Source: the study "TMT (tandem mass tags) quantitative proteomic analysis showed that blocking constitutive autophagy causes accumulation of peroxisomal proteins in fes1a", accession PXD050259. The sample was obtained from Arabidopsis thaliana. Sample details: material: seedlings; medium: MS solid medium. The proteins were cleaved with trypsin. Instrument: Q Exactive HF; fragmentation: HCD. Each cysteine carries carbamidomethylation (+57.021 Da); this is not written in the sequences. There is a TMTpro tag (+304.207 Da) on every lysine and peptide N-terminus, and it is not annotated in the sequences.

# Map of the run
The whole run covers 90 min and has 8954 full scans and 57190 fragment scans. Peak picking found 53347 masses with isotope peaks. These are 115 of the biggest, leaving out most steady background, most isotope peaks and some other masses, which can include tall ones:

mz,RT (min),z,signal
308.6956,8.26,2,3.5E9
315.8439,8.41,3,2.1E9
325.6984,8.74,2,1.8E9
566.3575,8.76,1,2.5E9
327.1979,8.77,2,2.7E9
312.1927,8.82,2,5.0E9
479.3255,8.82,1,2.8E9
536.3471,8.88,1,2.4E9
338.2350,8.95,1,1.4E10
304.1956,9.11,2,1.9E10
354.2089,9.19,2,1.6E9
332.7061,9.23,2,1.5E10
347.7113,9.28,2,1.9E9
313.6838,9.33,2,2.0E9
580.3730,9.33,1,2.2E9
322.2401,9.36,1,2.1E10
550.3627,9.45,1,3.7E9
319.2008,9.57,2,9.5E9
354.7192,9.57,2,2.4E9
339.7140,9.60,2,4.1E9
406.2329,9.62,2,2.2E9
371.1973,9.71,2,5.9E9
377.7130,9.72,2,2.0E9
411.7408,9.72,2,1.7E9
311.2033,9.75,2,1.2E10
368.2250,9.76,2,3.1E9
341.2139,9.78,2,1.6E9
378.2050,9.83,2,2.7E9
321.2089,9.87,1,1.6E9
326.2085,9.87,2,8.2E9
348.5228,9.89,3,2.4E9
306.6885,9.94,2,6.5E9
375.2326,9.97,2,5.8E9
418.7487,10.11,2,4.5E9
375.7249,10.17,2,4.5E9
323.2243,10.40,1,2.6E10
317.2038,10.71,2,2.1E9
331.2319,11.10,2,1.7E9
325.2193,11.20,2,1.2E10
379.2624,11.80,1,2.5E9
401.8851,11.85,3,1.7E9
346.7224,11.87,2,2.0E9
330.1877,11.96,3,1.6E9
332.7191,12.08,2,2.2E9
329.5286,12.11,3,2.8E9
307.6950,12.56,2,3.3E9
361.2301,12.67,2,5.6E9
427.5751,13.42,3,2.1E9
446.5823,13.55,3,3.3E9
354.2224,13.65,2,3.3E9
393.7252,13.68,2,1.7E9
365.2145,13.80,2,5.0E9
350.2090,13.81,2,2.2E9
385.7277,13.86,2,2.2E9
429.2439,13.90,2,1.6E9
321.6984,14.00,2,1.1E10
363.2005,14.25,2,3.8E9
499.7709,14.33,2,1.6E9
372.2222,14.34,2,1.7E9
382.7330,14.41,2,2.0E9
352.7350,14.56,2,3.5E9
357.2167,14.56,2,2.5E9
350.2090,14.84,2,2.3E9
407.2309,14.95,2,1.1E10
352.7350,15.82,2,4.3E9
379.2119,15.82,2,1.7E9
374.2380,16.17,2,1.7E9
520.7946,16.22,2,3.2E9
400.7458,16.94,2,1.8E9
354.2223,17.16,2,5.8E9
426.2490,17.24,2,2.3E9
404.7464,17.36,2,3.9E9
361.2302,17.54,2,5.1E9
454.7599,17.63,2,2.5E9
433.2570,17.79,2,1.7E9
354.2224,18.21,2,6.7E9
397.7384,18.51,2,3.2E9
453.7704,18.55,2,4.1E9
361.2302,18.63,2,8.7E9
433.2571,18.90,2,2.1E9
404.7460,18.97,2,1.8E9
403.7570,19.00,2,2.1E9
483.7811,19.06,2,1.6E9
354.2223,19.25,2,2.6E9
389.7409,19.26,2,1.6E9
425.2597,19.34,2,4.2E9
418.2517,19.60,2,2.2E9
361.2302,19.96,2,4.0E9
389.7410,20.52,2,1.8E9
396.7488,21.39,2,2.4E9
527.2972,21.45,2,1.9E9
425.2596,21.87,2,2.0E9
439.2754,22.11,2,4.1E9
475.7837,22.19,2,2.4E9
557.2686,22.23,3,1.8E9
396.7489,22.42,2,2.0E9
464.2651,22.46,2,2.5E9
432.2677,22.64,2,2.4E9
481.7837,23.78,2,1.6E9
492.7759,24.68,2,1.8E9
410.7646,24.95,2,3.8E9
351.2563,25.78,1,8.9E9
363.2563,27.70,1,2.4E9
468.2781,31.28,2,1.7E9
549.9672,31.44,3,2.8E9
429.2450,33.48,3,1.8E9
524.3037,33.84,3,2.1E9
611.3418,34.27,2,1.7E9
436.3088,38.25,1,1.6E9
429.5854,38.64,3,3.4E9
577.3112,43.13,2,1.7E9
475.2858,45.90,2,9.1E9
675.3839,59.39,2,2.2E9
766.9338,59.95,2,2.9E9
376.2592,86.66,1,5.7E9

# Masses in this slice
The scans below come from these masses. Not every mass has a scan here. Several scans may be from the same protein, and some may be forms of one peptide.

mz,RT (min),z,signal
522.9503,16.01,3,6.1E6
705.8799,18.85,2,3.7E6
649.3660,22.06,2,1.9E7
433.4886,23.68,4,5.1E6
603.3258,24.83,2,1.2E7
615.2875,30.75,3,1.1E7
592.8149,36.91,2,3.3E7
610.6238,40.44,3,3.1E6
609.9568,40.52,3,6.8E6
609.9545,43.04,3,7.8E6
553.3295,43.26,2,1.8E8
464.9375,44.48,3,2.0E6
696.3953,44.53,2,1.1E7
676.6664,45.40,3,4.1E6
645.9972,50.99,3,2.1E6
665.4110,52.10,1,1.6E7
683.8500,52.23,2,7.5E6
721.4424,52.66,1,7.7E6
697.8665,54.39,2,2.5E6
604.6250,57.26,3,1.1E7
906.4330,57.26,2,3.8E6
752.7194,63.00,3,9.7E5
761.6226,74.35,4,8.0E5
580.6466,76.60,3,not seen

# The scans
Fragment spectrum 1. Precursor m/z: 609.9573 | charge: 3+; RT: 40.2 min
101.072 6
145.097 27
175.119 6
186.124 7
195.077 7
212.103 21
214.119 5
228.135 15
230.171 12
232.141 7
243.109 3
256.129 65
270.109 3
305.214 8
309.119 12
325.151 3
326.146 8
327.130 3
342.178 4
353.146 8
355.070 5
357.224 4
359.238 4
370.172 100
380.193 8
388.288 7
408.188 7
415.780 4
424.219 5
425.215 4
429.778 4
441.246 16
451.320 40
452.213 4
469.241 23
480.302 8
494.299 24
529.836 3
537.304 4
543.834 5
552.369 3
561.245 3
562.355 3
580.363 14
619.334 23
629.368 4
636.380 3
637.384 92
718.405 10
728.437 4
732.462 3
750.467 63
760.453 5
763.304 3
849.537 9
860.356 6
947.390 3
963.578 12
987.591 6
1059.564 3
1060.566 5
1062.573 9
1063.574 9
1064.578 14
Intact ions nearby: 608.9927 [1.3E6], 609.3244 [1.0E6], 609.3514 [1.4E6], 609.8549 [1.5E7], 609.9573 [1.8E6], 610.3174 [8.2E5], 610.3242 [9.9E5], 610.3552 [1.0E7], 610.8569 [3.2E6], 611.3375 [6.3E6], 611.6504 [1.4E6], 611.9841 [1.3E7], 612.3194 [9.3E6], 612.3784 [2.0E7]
Matched peaks: 619.334 b4, 718.405 b5, 305.214 intact tag, 232.141 y2, 175.119 y1, 860.356 y8-CH4SO, 947.390 y9-CH4SO, 763.304 y7-CH4SO, 561.245 y5-CH4SO
Proposed sequence: AGADVVSPSDMM(ox)DGR
How sure: 0.50
Not ruled out: AGADVVSPSDM(ox)MDGR, 0.35
The site of the modification is ambiguous.
From: Delta-aminolevulinic acid dehydratase 1, chloroplastic (HEMB1, Q9SFH9)

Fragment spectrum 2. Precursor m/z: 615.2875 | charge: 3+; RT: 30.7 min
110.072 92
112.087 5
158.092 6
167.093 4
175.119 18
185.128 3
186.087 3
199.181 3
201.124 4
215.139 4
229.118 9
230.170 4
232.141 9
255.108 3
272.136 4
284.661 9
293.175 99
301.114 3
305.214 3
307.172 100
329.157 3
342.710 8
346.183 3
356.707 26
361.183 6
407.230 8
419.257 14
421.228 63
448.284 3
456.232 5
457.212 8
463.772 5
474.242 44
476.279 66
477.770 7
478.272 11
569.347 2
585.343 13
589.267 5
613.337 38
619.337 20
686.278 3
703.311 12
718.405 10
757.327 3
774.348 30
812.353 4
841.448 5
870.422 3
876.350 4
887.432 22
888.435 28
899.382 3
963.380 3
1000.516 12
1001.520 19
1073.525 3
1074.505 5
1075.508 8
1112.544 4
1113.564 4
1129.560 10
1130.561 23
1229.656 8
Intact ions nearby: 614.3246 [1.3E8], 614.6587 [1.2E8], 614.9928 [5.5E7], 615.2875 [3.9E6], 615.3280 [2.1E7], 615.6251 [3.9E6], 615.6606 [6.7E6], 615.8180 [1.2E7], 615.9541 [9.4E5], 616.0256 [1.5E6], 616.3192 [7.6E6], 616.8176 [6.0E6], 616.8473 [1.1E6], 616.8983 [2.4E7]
Matched peaks: 619.337 b4, 175.119 y1, 718.405 b5, 232.141 y2, 158.092 y1-NH3, 112.087 immonium R-NH3, 876.350 y8-CH4SO, 329.157 y3-H2O, 963.380 y9-CH4SO, 305.214 intact tag
Proposed sequence: AGADVVSPSDM(ox)M(ox)DGR
How sure: 0.90
Not ruled out: none
From: Delta-aminolevulinic acid dehydratase 1, chloroplastic (HEMB1, Q9SFH9)
Apparently also in the isolation window: NGHVEIIANDQGNR, charge 3, m/z 614.32; its peaks: 346.183 y3, 474.242 y4, 476.279 b2, 589.267 y5, 613.337 b3, 703.311 y6, 774.348 y7, 841.448 b5, 887.432 y8, 1000.516 y9, 1129.560 y10

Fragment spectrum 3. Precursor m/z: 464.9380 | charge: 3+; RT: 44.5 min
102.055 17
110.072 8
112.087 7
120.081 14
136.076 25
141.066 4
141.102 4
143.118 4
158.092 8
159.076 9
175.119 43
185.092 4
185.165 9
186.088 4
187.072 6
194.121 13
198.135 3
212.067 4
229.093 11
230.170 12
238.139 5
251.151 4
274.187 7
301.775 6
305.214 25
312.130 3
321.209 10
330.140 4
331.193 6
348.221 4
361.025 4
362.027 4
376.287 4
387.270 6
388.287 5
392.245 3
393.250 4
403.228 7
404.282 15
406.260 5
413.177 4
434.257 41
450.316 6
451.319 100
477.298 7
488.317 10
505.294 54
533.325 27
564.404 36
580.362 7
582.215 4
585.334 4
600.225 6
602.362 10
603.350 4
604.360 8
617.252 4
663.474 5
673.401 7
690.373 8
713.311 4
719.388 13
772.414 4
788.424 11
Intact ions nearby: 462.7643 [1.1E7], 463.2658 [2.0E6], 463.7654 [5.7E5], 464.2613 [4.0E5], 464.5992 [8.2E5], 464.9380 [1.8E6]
Matched peaks: 505.294 b2, 175.119 y1, 434.257 b1, 305.214 intact tag, 102.055 immonium E, 719.388 b4, 788.424 y7, 602.362 y5, 488.317 y4, 604.360 b3, 158.092 y1-NH3, 274.187 y2, 673.401 y6, 477.298 a2, 112.087 immonium R-NH3, 387.270 y3, 406.260 a1, 585.334 y5-NH3, 772.414 b5-H2O
Proposed sequence: EAVDANTLVR as its M+1 isotope
How sure: 0.90
Not ruled out: none
From: Glucan endo-1,3-beta-glucosidase 2 (At1g66250, Q9C7U5)

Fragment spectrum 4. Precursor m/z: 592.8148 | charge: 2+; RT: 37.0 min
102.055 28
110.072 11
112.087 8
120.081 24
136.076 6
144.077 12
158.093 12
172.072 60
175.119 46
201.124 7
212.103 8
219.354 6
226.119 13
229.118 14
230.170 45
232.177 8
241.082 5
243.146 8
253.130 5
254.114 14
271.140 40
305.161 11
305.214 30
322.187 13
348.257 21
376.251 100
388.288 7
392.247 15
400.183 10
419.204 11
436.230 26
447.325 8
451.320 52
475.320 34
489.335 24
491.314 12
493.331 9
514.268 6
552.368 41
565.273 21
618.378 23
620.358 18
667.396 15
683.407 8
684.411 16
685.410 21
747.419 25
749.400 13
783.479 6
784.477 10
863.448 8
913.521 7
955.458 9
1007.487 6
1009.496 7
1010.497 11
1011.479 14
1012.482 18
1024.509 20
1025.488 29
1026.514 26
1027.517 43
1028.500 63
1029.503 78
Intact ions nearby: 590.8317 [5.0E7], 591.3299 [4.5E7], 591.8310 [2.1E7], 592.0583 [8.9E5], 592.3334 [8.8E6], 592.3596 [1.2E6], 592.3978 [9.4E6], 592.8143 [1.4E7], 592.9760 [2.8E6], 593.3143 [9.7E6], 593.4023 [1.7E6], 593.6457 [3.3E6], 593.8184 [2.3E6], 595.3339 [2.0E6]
Matched peaks: 175.119 y1, 305.214 intact tag, 102.055 immonium E, 436.230 y3, 120.081 immonium F, 565.273 y4, 620.358 b3, 392.247 b1, 322.187 y2, 749.400 b4, 158.093 y1-NH3, 491.314 b2, 419.204 y3-NH3, 305.161 y2-NH3, 112.087 immonium R-NH3, 863.448 b5
Proposed sequence: SVEENFR
How sure: 0.99
Not ruled out: none
From: Anthranilate synthase alpha subunit 2, chloroplastic (ASA2, P32069)

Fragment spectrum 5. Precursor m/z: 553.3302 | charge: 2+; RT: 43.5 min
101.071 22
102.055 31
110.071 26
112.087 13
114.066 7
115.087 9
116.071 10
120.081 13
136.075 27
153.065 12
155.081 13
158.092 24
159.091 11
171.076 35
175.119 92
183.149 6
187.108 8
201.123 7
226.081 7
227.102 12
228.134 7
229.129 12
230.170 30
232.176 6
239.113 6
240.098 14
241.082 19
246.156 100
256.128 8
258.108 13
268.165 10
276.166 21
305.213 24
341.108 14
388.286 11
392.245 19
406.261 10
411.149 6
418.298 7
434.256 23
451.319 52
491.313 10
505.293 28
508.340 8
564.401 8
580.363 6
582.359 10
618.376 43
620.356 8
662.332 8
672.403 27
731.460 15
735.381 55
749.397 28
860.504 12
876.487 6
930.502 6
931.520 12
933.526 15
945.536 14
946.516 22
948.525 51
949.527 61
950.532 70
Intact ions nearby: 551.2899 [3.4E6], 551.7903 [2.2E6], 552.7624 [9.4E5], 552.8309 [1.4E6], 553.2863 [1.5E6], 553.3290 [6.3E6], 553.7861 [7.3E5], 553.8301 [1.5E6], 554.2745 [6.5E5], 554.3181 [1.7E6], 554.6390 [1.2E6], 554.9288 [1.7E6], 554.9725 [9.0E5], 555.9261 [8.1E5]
Matched peaks: 246.156 y2, 175.119 y1, 618.376 b3, 102.055 immonium E, 505.293 b2, 672.403 y6, 158.092 y1-NH3, 305.213 intact tag, 434.256 b1, 731.460 b4, 112.087 immonium R-NH3, 229.129 y2-NH3, 860.504 b5, 406.261 a1
Proposed sequence: EALIEAR
How sure: 0.65
Not ruled out: EALLEAR, 0.25
Leucine and isoleucine cannot be told apart here.
From: Delta-aminolevulinic acid dehydratase 1, chloroplastic (HEMB1, Q9SFH9) (or a close relative)

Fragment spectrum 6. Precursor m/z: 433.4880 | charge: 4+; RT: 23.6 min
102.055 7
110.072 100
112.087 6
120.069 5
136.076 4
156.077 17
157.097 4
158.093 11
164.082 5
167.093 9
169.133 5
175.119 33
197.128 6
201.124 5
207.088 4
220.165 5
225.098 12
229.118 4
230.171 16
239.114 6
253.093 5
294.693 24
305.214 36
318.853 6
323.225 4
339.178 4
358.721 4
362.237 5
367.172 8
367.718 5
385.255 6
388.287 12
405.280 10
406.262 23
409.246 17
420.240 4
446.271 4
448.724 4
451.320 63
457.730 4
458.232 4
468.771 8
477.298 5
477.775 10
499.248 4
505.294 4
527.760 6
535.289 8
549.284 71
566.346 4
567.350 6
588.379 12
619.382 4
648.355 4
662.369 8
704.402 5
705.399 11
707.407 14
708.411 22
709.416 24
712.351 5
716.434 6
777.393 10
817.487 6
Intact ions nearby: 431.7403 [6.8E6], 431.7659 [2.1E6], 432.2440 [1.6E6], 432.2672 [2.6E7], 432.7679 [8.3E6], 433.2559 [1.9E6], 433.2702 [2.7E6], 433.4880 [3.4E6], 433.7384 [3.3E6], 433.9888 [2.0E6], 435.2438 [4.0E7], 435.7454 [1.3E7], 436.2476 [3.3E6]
Matched peaks: 110.072 immonium H, 549.284 b2, 451.320 y1, 305.214 intact tag, 294.693 y2^2, 406.262 a1, 409.246 y5^2, 588.379 y2, 225.098 int N(deam)H-CO, 777.393 b4, 477.775 y6^2, 662.369 b3, 468.771 y6-H2O^2, 535.289 y7^2, 367.172 int HTGA, 102.055 immonium E, 716.434 y4, 318.853 y6^3, 527.760 b7-H2O^2, 817.487 y5, 239.114 int HT, 201.124 int DL-CO, 253.093 int N(deam)H, 448.724 b5-H2O^2, 499.248 b6-H2O^2, 458.232 b5^2+i, 229.118 int DL, 358.721 y4^2, 457.730 b5^2
Proposed sequence: EDLN(deam)HTGAHK
How sure: 0.99
Not ruled out: none
From: Tryptophan synthase beta chain 1, chloroplastic (TSB1, P14671) (or a close relative)

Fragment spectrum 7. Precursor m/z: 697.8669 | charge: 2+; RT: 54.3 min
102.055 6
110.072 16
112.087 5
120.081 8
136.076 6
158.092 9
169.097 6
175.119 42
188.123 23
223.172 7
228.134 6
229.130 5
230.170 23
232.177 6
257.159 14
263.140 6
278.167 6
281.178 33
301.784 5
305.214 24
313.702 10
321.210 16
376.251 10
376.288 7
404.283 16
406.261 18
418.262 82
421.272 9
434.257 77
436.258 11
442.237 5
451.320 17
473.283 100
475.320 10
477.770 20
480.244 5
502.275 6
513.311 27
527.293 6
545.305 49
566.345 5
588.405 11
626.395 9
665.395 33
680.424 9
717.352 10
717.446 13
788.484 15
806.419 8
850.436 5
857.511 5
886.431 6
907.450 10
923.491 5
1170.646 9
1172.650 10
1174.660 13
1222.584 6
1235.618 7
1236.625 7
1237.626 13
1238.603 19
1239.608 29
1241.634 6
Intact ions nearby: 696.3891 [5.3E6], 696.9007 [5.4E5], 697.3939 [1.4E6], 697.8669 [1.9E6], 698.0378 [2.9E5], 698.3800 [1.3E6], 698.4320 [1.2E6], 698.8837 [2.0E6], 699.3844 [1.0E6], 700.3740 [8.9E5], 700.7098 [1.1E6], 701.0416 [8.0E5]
Matched peaks: 545.305 y5, 175.119 y1, 305.214 intact tag, 436.258 b1, 717.352 y7, 907.450 b6, 158.092 y1-NH3, 102.055 immonium E, 527.293 y5-H2O, 480.244 y9^2, 850.436 b5, 112.087 immonium R-NH3
Proposed sequence: MLEGDGLAER
How sure: 0.90
Not ruled out: none
From: Probable LRR receptor-like serine/threonine-protein kinase At2g23950 (At2g23950, Q0WVM4) (or a close relative)

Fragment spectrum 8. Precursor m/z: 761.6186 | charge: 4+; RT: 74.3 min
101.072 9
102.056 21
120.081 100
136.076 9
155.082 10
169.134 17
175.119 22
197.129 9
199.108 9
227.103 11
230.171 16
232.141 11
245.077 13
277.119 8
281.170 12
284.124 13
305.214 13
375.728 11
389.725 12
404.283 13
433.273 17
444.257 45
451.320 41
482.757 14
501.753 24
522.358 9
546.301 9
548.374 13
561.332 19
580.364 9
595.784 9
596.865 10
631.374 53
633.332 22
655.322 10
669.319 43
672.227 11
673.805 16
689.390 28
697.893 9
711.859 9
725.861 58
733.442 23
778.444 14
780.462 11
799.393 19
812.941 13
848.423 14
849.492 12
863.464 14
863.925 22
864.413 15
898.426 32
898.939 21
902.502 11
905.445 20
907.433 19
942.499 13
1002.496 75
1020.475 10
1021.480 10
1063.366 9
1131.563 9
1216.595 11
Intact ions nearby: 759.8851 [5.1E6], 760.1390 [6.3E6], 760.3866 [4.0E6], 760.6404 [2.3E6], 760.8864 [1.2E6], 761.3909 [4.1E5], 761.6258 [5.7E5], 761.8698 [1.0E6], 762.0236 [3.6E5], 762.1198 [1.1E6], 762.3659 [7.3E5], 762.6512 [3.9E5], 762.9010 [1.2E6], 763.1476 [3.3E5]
Matched peaks: 120.081 immonium F, 1002.496 y10, 725.861 b10^2, 669.319 b9^2, 898.426 b13-H2O^2, 501.753 y10^2, 175.119 y1, 633.332 y6, 102.056 immonium E, 905.445 y9, 907.433 b13^2, 799.393 b11^2, 848.423 y8, 305.214 intact tag, 284.124 int DAP, 232.141 y2, 227.103 int EP, 1021.480 b15^2, 155.082 int PG, 101.072 immonium Q, 546.301 y5, 595.784 b8^2, 199.108 int EP-CO, 277.119 int FE
Proposed sequence: EDDRDAPSFLFESVEPGSQSSNIGR
How sure: 0.99
Not ruled out: none
From: Anthranilate synthase alpha subunit 2, chloroplastic (ASA2, P32069)

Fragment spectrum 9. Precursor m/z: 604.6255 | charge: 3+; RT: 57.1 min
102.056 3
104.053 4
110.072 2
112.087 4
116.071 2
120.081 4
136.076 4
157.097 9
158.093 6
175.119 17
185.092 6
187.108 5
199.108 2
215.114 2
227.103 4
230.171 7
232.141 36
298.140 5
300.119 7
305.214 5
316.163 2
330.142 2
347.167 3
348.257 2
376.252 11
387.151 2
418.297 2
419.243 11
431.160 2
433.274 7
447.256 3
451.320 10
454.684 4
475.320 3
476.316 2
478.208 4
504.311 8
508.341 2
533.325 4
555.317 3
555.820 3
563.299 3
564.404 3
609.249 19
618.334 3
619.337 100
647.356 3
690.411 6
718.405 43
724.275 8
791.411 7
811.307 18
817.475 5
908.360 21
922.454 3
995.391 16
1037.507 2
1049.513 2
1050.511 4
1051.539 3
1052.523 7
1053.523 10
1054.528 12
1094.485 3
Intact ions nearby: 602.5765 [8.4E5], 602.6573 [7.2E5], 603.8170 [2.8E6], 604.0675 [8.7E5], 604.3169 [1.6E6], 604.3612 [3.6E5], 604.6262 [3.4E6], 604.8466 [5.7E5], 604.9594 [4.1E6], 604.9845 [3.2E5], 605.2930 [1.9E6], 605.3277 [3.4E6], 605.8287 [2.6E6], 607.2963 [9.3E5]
Compared with scan 2, this peptide measures about 31.99 Da lighter. The peaks in common include scan 2's b4, b5, y1 and y2.
Matched peaks: 619.337 b4, 718.405 b5, 232.141 y2, 908.360 y8, 609.249 y5, 811.307 y7, 175.119 y1, 995.391 y9, 376.252 b1, 157.097 int SP-CO, 724.275 y6, 504.311 b3, 433.274 b2, 300.119 int PSD, 158.093 y1-NH3, 185.092 int SP, 690.411 a5, 305.214 intact tag, 187.108 int VS, 817.475 b6, 104.053 immonium M, 454.684 y8^2, 478.208 y4, 112.087 immonium R-NH3, 347.167 y3, 215.114 y2-NH3, 431.160 int PSDM, 387.151 int SPSD, 476.316 a3, 348.257 a1, 330.142 y3-NH3
Proposed sequence: AGADVVSPSDMMDGR
How sure: 0.99
Not ruled out: none
From: Delta-aminolevulinic acid dehydratase 1, chloroplastic (HEMB1, Q9SFH9)
Apparently also in the isolation window: EEIDMLR, charge 2, m/z 605.33; its peaks: 419.243 y3, 563.299 b2, 647.356 y5, 791.411 b4, 922.454 b5

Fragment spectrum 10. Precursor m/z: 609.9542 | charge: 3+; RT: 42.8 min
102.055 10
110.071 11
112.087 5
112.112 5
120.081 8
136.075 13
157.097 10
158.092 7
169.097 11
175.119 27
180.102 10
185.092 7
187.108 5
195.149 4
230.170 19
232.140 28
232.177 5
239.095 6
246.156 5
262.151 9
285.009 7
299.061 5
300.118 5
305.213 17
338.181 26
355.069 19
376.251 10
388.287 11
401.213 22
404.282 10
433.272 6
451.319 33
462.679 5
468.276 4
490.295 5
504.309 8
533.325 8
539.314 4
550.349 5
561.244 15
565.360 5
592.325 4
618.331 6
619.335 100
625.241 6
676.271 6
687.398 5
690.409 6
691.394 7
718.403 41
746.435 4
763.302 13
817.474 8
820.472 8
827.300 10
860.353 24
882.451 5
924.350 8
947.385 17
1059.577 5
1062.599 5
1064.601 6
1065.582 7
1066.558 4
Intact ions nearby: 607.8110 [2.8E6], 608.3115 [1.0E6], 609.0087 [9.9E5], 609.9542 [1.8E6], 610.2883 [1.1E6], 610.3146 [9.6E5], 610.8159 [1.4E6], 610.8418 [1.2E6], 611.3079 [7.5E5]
Relative to scan 2, this peptide measures about 16.00 Da lighter. The peaks in common include scan 2's b4, b5, y1 and y2.
Matched peaks: 619.335 b4, 718.403 b5, 232.140 y2, 175.119 y1, 860.353 y8-CH4SO, 305.213 intact tag, 947.385 y9-CH4SO, 561.244 y5-CH4SO, 763.302 y7-CH4SO, 376.251 b1, 827.300 y7, 817.474 b6, 504.309 b3, 924.350 y8, 158.092 y1-NH3, 625.241 y5, 690.409 a5, 676.271 y6-CH4SO, 433.272 b2, 300.118 int PSD, 462.679 y8^2, 112.087 immonium R-NH3
Proposed sequence: AGADVVSPSDMM(ox)DGR
How sure: 0.55
Not ruled out: AGADVVSPSDM(ox)MDGR, 0.45
The site of the modification is ambiguous.
From: Delta-aminolevulinic acid dehydratase 1, chloroplastic (HEMB1, Q9SFH9)

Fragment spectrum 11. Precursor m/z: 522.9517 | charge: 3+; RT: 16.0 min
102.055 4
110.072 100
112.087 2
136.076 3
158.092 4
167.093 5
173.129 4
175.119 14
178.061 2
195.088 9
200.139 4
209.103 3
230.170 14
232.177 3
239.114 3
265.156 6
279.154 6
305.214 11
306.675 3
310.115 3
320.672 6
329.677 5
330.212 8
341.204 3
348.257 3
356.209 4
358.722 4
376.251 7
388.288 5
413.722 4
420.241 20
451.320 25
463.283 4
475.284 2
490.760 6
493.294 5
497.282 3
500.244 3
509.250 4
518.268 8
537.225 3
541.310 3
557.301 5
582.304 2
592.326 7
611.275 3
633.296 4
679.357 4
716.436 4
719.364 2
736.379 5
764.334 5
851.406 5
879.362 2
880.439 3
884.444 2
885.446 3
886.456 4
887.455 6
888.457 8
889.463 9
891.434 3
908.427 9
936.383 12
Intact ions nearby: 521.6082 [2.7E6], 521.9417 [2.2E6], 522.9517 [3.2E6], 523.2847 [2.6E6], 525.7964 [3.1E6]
Matched peaks: 110.072 immonium H, 451.320 y1, 305.214 intact tag, 908.427 b7, 195.088 int GH, 330.212 y3^2, 376.251 b1, 592.326 b3, 851.406 b6, 736.379 b5, 167.093 int GH-CO, 679.357 b4, 102.055 immonium E, 463.283 b2, 358.722 y4^2, 716.436 y4, 880.439 a7, 310.115 int N(deam)GH, 348.257 a1, 209.103 int HA
Proposed sequence: ASESGN(deam)GHAK
How sure: 0.99
Not ruled out: none
From: Delta-aminolevulinic acid dehydratase 1, chloroplastic (HEMB1, Q9SFH9)

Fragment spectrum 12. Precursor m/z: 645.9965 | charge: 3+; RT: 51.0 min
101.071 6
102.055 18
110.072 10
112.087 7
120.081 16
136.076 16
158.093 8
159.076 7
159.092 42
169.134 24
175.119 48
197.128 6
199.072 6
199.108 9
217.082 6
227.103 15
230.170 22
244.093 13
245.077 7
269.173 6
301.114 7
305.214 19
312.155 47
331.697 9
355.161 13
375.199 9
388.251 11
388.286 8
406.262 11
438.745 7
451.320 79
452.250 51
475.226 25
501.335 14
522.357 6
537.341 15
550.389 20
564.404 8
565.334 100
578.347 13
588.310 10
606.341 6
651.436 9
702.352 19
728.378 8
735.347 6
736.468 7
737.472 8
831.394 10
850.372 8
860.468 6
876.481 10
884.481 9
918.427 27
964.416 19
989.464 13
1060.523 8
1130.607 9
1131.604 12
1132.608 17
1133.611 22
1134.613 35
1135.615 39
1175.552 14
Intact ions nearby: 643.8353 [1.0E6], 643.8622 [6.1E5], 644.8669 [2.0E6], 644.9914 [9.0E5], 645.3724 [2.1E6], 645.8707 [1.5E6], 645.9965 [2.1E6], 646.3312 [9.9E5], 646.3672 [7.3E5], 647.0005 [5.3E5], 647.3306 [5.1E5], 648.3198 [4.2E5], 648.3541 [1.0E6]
Matched peaks: 565.334 b2, 452.250 b1, 175.119 y1, 312.155 int PVD, 918.427 y8, 475.226 y4, 305.214 intact tag, 702.352 y6, 102.055 immonium E, 537.341 a2, 501.335 b2-CH4SO, 989.464 y9, 831.394 y7, 876.481 b5, 588.310 y5, 158.093 y1-NH3, 301.114 int GNE, 112.087 immonium R-NH3
Proposed sequence: M(ox)IPVDAASENLGNER
How sure: 0.99
Not ruled out: none
From: RING-type E3 ubiquitin transferase (Q8LG38)

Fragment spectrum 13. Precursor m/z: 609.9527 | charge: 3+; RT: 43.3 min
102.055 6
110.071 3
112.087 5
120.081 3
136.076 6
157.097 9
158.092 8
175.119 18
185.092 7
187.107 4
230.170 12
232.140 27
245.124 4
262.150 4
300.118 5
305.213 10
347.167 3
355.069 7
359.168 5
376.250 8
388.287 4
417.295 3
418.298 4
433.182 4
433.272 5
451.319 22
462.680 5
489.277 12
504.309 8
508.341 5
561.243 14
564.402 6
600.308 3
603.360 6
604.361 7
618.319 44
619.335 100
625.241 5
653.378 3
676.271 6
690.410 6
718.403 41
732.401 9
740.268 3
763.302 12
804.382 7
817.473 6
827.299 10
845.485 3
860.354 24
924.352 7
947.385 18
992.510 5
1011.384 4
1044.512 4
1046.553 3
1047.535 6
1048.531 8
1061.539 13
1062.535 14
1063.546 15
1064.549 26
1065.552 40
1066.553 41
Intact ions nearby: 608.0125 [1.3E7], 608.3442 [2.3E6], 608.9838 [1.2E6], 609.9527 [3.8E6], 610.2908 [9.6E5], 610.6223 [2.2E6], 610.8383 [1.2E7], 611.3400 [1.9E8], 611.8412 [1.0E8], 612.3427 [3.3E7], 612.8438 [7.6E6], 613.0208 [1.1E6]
Compared with scan 2, this peptide measures about 16.00 Da lighter. Recurring here: scan 2's b4, b5, y1 and y2.
Matched peaks: 619.335 b4, 718.403 b5, 232.140 y2, 860.354 y8-CH4SO, 947.385 y9-CH4SO, 175.119 y1, 561.243 y5-CH4SO, 763.302 y7-CH4SO, 305.213 intact tag, 827.299 y7, 504.309 b3, 376.250 b1, 158.092 y1-NH3, 924.352 y8, 676.271 y6-CH4SO, 690.410 a5, 817.473 b6, 433.272 b2, 462.680 y8^2, 112.087 immonium R-NH3, 625.241 y5, 300.118 int PSD, 1011.384 y9, 740.268 y6, 347.167 y3
Proposed sequence: AGADVVSPSDMM(ox)DGR
How sure: 0.55
Not ruled out: AGADVVSPSDM(ox)MDGR, 0.35
The site of the modification is ambiguous.
From: Delta-aminolevulinic acid dehydratase 1, chloroplastic (HEMB1, Q9SFH9)

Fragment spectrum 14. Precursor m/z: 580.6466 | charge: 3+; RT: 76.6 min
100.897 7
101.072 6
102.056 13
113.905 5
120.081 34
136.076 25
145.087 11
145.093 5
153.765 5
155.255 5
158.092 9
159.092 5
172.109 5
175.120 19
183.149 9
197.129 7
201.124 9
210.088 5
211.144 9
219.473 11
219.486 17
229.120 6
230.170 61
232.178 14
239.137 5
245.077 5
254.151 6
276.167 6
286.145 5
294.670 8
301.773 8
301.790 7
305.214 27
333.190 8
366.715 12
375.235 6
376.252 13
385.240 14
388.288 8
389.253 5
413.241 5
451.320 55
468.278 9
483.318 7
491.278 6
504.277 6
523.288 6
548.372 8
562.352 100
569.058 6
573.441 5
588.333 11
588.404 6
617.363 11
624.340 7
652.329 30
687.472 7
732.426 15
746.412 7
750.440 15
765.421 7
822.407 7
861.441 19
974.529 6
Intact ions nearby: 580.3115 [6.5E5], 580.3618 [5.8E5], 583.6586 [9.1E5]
Matched peaks: 652.329 b3, 305.214 intact tag, 175.120 y1, 861.441 y7, 102.056 immonium E, 376.252 b1, 588.333 b3-CH4SO, 617.363 y5, 158.092 y1-NH3, 765.421 b4, 624.340 a3, 746.412 y6, 523.288 b2, 375.235 y3, 974.529 y8, 276.167 y2, 504.277 y4
Proposed sequence: AM(ox)ELIDELEVTR as its M+1 isotope
How sure: 0.99
Not ruled out: none
From: Anthranilate synthase alpha subunit 2, chloroplastic (ASA2, P32069)

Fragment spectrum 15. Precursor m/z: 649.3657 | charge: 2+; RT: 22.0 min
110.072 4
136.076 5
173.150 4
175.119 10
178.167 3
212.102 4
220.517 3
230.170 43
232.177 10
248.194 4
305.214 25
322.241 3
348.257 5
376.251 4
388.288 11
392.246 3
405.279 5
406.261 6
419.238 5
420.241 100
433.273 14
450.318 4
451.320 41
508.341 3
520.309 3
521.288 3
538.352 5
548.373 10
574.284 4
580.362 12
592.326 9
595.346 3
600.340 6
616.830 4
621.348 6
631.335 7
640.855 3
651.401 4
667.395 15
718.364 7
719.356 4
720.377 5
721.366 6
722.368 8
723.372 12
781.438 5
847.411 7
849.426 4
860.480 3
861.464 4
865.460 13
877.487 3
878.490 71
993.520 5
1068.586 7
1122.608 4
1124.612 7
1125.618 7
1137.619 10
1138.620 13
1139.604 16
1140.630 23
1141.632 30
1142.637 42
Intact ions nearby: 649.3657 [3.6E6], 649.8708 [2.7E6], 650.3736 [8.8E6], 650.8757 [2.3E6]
Matched peaks: nothing assigned
Proposed sequence: no reliable match

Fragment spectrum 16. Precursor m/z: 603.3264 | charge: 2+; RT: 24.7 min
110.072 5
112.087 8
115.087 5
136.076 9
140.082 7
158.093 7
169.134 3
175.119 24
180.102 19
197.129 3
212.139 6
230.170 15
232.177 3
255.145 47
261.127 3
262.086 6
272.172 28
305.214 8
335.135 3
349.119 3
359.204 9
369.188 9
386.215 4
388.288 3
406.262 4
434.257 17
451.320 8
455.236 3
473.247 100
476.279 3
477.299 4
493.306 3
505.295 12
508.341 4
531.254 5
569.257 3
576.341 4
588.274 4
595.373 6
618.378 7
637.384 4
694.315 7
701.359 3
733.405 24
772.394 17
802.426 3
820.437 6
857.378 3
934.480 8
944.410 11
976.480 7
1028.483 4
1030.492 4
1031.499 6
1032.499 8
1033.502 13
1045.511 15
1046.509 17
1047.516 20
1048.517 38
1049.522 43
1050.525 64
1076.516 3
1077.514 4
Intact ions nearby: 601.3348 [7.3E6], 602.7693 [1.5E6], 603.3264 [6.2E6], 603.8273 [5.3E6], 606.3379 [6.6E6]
Matched peaks: 473.247 y4, 255.145 y2-NH3, 272.172 y2, 175.119 y1, 733.405 b4, 772.394 y7, 434.257 b1, 505.295 b2, 369.188 y3-NH3, 305.214 intact tag, 112.087 immonium R-NH3, 934.480 b6, 158.093 y1-NH3, 618.378 b3, 820.437 b5, 477.299 a2, 588.274 y5, 386.215 y3, 406.262 a1, 455.236 y4-H2O, 802.426 b5-H2O, 701.359 y6
Proposed sequence: EALDSNPR
How sure: 0.99
Not ruled out: none
From: Delta-aminolevulinic acid dehydratase 1, chloroplastic (HEMB1, Q9SFH9)

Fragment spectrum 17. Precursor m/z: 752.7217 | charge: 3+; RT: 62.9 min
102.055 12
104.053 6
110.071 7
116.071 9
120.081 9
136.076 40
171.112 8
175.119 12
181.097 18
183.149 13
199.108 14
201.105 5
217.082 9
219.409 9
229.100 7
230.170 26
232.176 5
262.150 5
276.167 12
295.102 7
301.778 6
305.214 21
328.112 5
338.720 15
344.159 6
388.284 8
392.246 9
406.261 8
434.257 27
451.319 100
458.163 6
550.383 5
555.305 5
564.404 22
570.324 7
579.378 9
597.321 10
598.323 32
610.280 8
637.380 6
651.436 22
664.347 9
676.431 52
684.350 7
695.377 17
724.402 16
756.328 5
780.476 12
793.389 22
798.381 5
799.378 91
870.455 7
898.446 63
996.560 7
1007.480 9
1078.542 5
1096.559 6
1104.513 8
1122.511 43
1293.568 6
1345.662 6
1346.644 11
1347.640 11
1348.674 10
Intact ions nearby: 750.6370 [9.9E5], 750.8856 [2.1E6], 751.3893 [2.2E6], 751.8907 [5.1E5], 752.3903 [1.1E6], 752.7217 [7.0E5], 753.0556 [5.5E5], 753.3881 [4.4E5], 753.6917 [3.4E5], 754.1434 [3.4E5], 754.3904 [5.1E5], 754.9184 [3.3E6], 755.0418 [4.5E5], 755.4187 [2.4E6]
Matched peaks: 451.319 y1, 676.431 y3, 1122.511 b7, 793.389 b4, 305.214 intact tag, 338.720 y3^2, 102.055 immonium E, 664.347 b3, 579.378 y2, 1007.480 b6, 406.261 b1, 104.053 immonium M, 328.112 int DDP
Proposed sequence: TEEEVDDPMMVPQK
How sure: 0.99
Not ruled out: none
From: Anthranilate synthase alpha subunit 2, chloroplastic (ASA2, P32069)

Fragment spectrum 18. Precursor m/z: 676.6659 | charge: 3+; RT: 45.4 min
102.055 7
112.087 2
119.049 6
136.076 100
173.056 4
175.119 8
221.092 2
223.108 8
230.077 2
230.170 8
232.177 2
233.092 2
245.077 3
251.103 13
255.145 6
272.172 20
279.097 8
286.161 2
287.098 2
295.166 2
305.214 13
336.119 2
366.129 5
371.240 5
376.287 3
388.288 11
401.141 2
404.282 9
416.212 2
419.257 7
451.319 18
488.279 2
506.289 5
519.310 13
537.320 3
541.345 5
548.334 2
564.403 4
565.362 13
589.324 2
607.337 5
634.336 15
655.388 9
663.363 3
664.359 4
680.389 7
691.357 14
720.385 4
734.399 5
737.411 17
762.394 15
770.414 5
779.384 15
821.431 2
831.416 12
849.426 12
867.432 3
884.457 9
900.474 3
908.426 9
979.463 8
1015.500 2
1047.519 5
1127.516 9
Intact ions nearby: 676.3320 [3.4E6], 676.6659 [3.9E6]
Matched peaks: 136.076 immonium Y, 272.172 y2, 779.384 b5, 305.214 intact tag, 908.426 b6, 884.457 y8, 655.388 y6, 979.463 b7, 175.119 y1, 102.055 immonium E, 419.257 b1, 255.145 y2-NH3, 371.240 y3, 770.414 y7, 506.289 b2, 607.337 b3, 1047.519 y9, 541.345 y5, 664.359 b4, 173.056 int GD, 245.077 int DE, 867.432 y8-NH3, 230.077 int ND, 112.087 immonium R-NH3, 401.141 int NDNG, 488.279 b2-H2O, 287.098 int DNG, 589.324 b3-H2O
Proposed sequence: NSTGDEAYNDNGLVPR as its M+2 isotope
How sure: 0.99
Not ruled out: none
From: Delta-aminolevulinic acid dehydratase 1, chloroplastic (HEMB1, Q9SFH9)

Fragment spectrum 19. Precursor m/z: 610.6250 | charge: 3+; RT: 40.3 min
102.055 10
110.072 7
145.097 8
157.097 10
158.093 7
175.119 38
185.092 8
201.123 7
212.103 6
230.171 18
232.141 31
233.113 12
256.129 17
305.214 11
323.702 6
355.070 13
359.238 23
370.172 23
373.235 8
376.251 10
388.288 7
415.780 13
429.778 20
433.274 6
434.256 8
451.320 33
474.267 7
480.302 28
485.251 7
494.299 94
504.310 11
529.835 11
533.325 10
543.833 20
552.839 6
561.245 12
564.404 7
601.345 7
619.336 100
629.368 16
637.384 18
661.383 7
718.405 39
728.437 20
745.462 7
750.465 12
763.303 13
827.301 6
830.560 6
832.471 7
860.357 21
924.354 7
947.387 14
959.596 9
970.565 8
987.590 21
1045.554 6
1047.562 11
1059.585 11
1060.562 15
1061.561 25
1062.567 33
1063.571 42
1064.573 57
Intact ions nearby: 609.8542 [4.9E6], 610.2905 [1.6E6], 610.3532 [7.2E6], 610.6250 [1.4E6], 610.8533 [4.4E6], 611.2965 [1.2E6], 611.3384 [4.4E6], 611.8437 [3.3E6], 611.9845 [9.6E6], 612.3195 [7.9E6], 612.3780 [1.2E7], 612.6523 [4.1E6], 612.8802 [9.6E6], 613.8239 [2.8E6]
Matched peaks: 619.336 b4, 718.405 b5, 175.119 y1, 232.141 y2, 860.357 y8-CH4SO, 947.387 y9-CH4SO, 763.303 y7-CH4SO, 561.245 y5-CH4SO, 305.214 intact tag, 504.310 b3, 376.251 b1, 158.093 y1-NH3, 924.354 y8, 827.301 y7, 433.274 b2
Proposed sequence: AGADVVSPSDMM(ox)DGR as its M+2 isotope
How sure: 0.50
Not ruled out: AGADVVSPSDM(ox)MDGR as its M+2 isotope, 0.45
The site of the modification is ambiguous.
From: Delta-aminolevulinic acid dehydratase 1, chloroplastic (HEMB1, Q9SFH9)

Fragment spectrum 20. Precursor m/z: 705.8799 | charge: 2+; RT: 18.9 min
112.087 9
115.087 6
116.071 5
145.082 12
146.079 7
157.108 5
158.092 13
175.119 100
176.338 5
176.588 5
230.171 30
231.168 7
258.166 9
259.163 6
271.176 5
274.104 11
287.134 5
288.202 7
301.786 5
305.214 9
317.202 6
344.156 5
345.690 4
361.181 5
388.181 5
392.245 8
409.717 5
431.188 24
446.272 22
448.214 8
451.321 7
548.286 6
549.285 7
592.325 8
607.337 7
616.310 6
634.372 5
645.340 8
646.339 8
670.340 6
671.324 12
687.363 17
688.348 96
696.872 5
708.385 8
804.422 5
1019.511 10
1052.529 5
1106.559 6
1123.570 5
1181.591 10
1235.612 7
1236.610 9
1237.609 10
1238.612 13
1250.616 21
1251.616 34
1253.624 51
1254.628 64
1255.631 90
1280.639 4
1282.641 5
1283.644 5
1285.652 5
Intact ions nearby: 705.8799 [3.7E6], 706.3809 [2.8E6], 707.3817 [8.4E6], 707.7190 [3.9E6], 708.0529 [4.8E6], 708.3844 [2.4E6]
Matched peaks: 175.119 y1, 158.092 y1-NH3, 1019.511 y10, 112.087 immonium R-NH3, 305.214 intact tag, 708.385 b5, 392.245 b1, 288.202 y2, 696.872 precursor-H2O^2, 271.176 y2-NH3, 157.108 y1-H2O
Proposed sequence: SSTGASAQELR
How sure: 0.70
Not ruled out: none
From: Protein SABRE (SAB, Q6IMT1), if the peptide is right

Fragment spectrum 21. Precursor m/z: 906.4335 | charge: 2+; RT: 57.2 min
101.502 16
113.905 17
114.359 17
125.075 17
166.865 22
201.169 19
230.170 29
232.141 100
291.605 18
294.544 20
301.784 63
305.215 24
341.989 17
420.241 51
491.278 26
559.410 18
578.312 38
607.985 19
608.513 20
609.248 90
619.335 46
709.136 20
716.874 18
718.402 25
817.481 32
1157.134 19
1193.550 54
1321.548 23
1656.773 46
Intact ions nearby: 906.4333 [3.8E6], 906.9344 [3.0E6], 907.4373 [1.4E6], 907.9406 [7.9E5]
Same neutral mass as scan 9, at another charge and at about the same time. The peaks in common include scan 9's b4, b5, b6, y2 and y5.
Matched peaks: 232.141 y2, 609.248 y5, 1193.550 y11, 619.335 b4, 817.481 b6, 718.402 b5, 305.215 intact tag
Proposed sequence: AGADVVSPSDMMDGR
How sure: 0.90
Not ruled out: none
From: Delta-aminolevulinic acid dehydratase 1, chloroplastic (HEMB1, Q9SFH9)

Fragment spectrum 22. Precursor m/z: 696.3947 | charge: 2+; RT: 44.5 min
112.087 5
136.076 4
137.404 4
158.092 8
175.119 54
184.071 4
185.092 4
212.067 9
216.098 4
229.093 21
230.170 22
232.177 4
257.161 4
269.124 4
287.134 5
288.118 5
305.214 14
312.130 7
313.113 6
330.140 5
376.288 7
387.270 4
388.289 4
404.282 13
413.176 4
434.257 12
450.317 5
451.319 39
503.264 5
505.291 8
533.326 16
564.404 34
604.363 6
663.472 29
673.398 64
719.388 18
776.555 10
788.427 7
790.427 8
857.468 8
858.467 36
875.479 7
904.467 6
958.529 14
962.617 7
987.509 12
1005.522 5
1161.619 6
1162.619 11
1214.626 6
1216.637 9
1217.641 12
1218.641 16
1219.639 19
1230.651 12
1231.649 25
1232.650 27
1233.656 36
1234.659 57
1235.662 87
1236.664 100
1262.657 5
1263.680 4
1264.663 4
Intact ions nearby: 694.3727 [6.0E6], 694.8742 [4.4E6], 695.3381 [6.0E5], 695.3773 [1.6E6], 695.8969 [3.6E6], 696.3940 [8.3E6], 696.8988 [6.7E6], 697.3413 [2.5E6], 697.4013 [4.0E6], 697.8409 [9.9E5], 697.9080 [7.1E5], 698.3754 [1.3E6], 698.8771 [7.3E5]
Matched peaks: 673.398 y6, 175.119 y1, 719.388 b4, 305.214 intact tag, 958.529 y9, 987.509 b7-H2O, 434.257 b1, 505.291 b2, 790.427 b5, 158.092 y1-NH3, 788.427 y7, 604.363 b3, 904.467 b6, 1005.522 b7, 112.087 immonium R-NH3, 287.134 int ANT, 269.124 int ANT-H2O, 257.161 y2-NH3, 387.270 y3
Proposed sequence: EAVDANTLVR
How sure: 0.99
Not ruled out: none
From: Glucan endo-1,3-beta-glucosidase 2 (At1g66250, Q9C7U5)

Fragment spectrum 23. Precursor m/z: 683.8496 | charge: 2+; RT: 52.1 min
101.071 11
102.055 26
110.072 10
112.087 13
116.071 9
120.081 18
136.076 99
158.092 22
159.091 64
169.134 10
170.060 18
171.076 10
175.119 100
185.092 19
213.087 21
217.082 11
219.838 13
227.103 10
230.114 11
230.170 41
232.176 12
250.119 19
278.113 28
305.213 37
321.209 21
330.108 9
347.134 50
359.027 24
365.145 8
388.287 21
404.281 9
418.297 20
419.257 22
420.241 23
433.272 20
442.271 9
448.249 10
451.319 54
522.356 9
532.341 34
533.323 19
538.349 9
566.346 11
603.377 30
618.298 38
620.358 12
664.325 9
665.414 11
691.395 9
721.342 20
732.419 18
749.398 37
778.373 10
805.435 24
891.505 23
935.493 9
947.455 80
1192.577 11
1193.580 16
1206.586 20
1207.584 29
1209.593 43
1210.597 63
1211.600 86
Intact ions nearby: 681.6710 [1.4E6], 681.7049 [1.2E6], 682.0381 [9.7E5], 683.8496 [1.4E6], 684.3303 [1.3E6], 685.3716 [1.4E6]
Matched peaks: 175.119 y1, 947.455 y7, 159.091 immonium W, 618.298 y4, 749.398 b4, 305.213 intact tag, 102.055 immonium E, 420.241 b1, 158.092 y1-NH3, 533.323 b2, 1193.580 b7+i, 112.087 immonium R-NH3, 620.358 b3, 101.071 immonium Q, 1192.577 b7
Proposed sequence: DLSEWQER
How sure: 0.99
Not ruled out: none
From: Uncharacterized protein T6L1.21 (T6L1.21, Q9CAA2)

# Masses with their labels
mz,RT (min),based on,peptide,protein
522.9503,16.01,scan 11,ASESGN(deam)GHAK,HEMB1
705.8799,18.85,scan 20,SSTGASAQELR (uncertain),"SAB, if the peptide is right"
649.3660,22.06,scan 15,unknown,-
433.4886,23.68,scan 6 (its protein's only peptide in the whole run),EDLN(deam)HTGAHK,TSB1 (or a close relative) (rests on one peptide)
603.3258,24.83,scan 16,EALDSNPR,HEMB1
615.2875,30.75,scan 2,AGADVVSPSDM(ox)M(ox)DGR,HEMB1
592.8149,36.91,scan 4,SVEENFR,ASA2
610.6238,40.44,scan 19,AGADVVSPSDMM(ox)DGR as its M+2 isotope (site uncertain),HEMB1
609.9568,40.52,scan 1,AGADVVSPSDMM(ox)DGR (site uncertain),HEMB1
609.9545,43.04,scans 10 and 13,AGADVVSPSDMM(ox)DGR (site uncertain),HEMB1
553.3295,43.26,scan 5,EALIEAR (I or L uncertain),HEMB1 (or a close relative)
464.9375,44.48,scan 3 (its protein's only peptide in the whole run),EAVDANTLVR as its M+1 isotope,At1g66250 (rests on one peptide)
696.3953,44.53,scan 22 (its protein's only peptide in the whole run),EAVDANTLVR,At1g66250 (rests on one peptide)
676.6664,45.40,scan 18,NSTGDEAYNDNGLVPR as its M+2 isotope,HEMB1
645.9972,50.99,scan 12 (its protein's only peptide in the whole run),M(ox)IPVDAASENLGNER,RING-type E3 ubiquitin transferase (Q8LG38) (rests on one peptide)
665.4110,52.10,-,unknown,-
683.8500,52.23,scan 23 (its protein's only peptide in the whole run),DLSEWQER,T6L1.21 (rests on one peptide)
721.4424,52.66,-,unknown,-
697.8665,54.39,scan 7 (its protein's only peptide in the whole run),MLEGDGLAER,At2g23950 (or a close relative) (rests on one peptide)
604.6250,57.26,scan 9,AGADVVSPSDMMDGR,HEMB1
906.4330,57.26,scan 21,AGADVVSPSDMMDGR,HEMB1
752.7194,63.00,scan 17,TEEEVDDPMMVPQK,ASA2
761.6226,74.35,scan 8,EDDRDAPSFLFESVEPGSQSSNIGR,ASA2
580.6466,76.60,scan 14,AM(ox)ELIDELEVTR as its M+1 isotope,ASA2

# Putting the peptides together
- Scans 1, 2, 5, 9, 10, 11, 13, 16, 18, 19 and 21: 5 peptides of Delta-aminolevulinic acid dehydratase 1, chloroplastic (HEMB1, Q9SFH9). These scans cover residues 53-62, 188-203, 260-274, 309-316 and 332-338 of its 430 residues. 1 of the peptides could also come from a close relative.
- Scans 4, 8, 14 and 17: 4 peptides of Anthranilate synthase alpha subunit 2, chloroplastic (ASA2, P32069). These scans cover residues 118-142, 172-185, 269-275 and 504-515 of its 621 residues.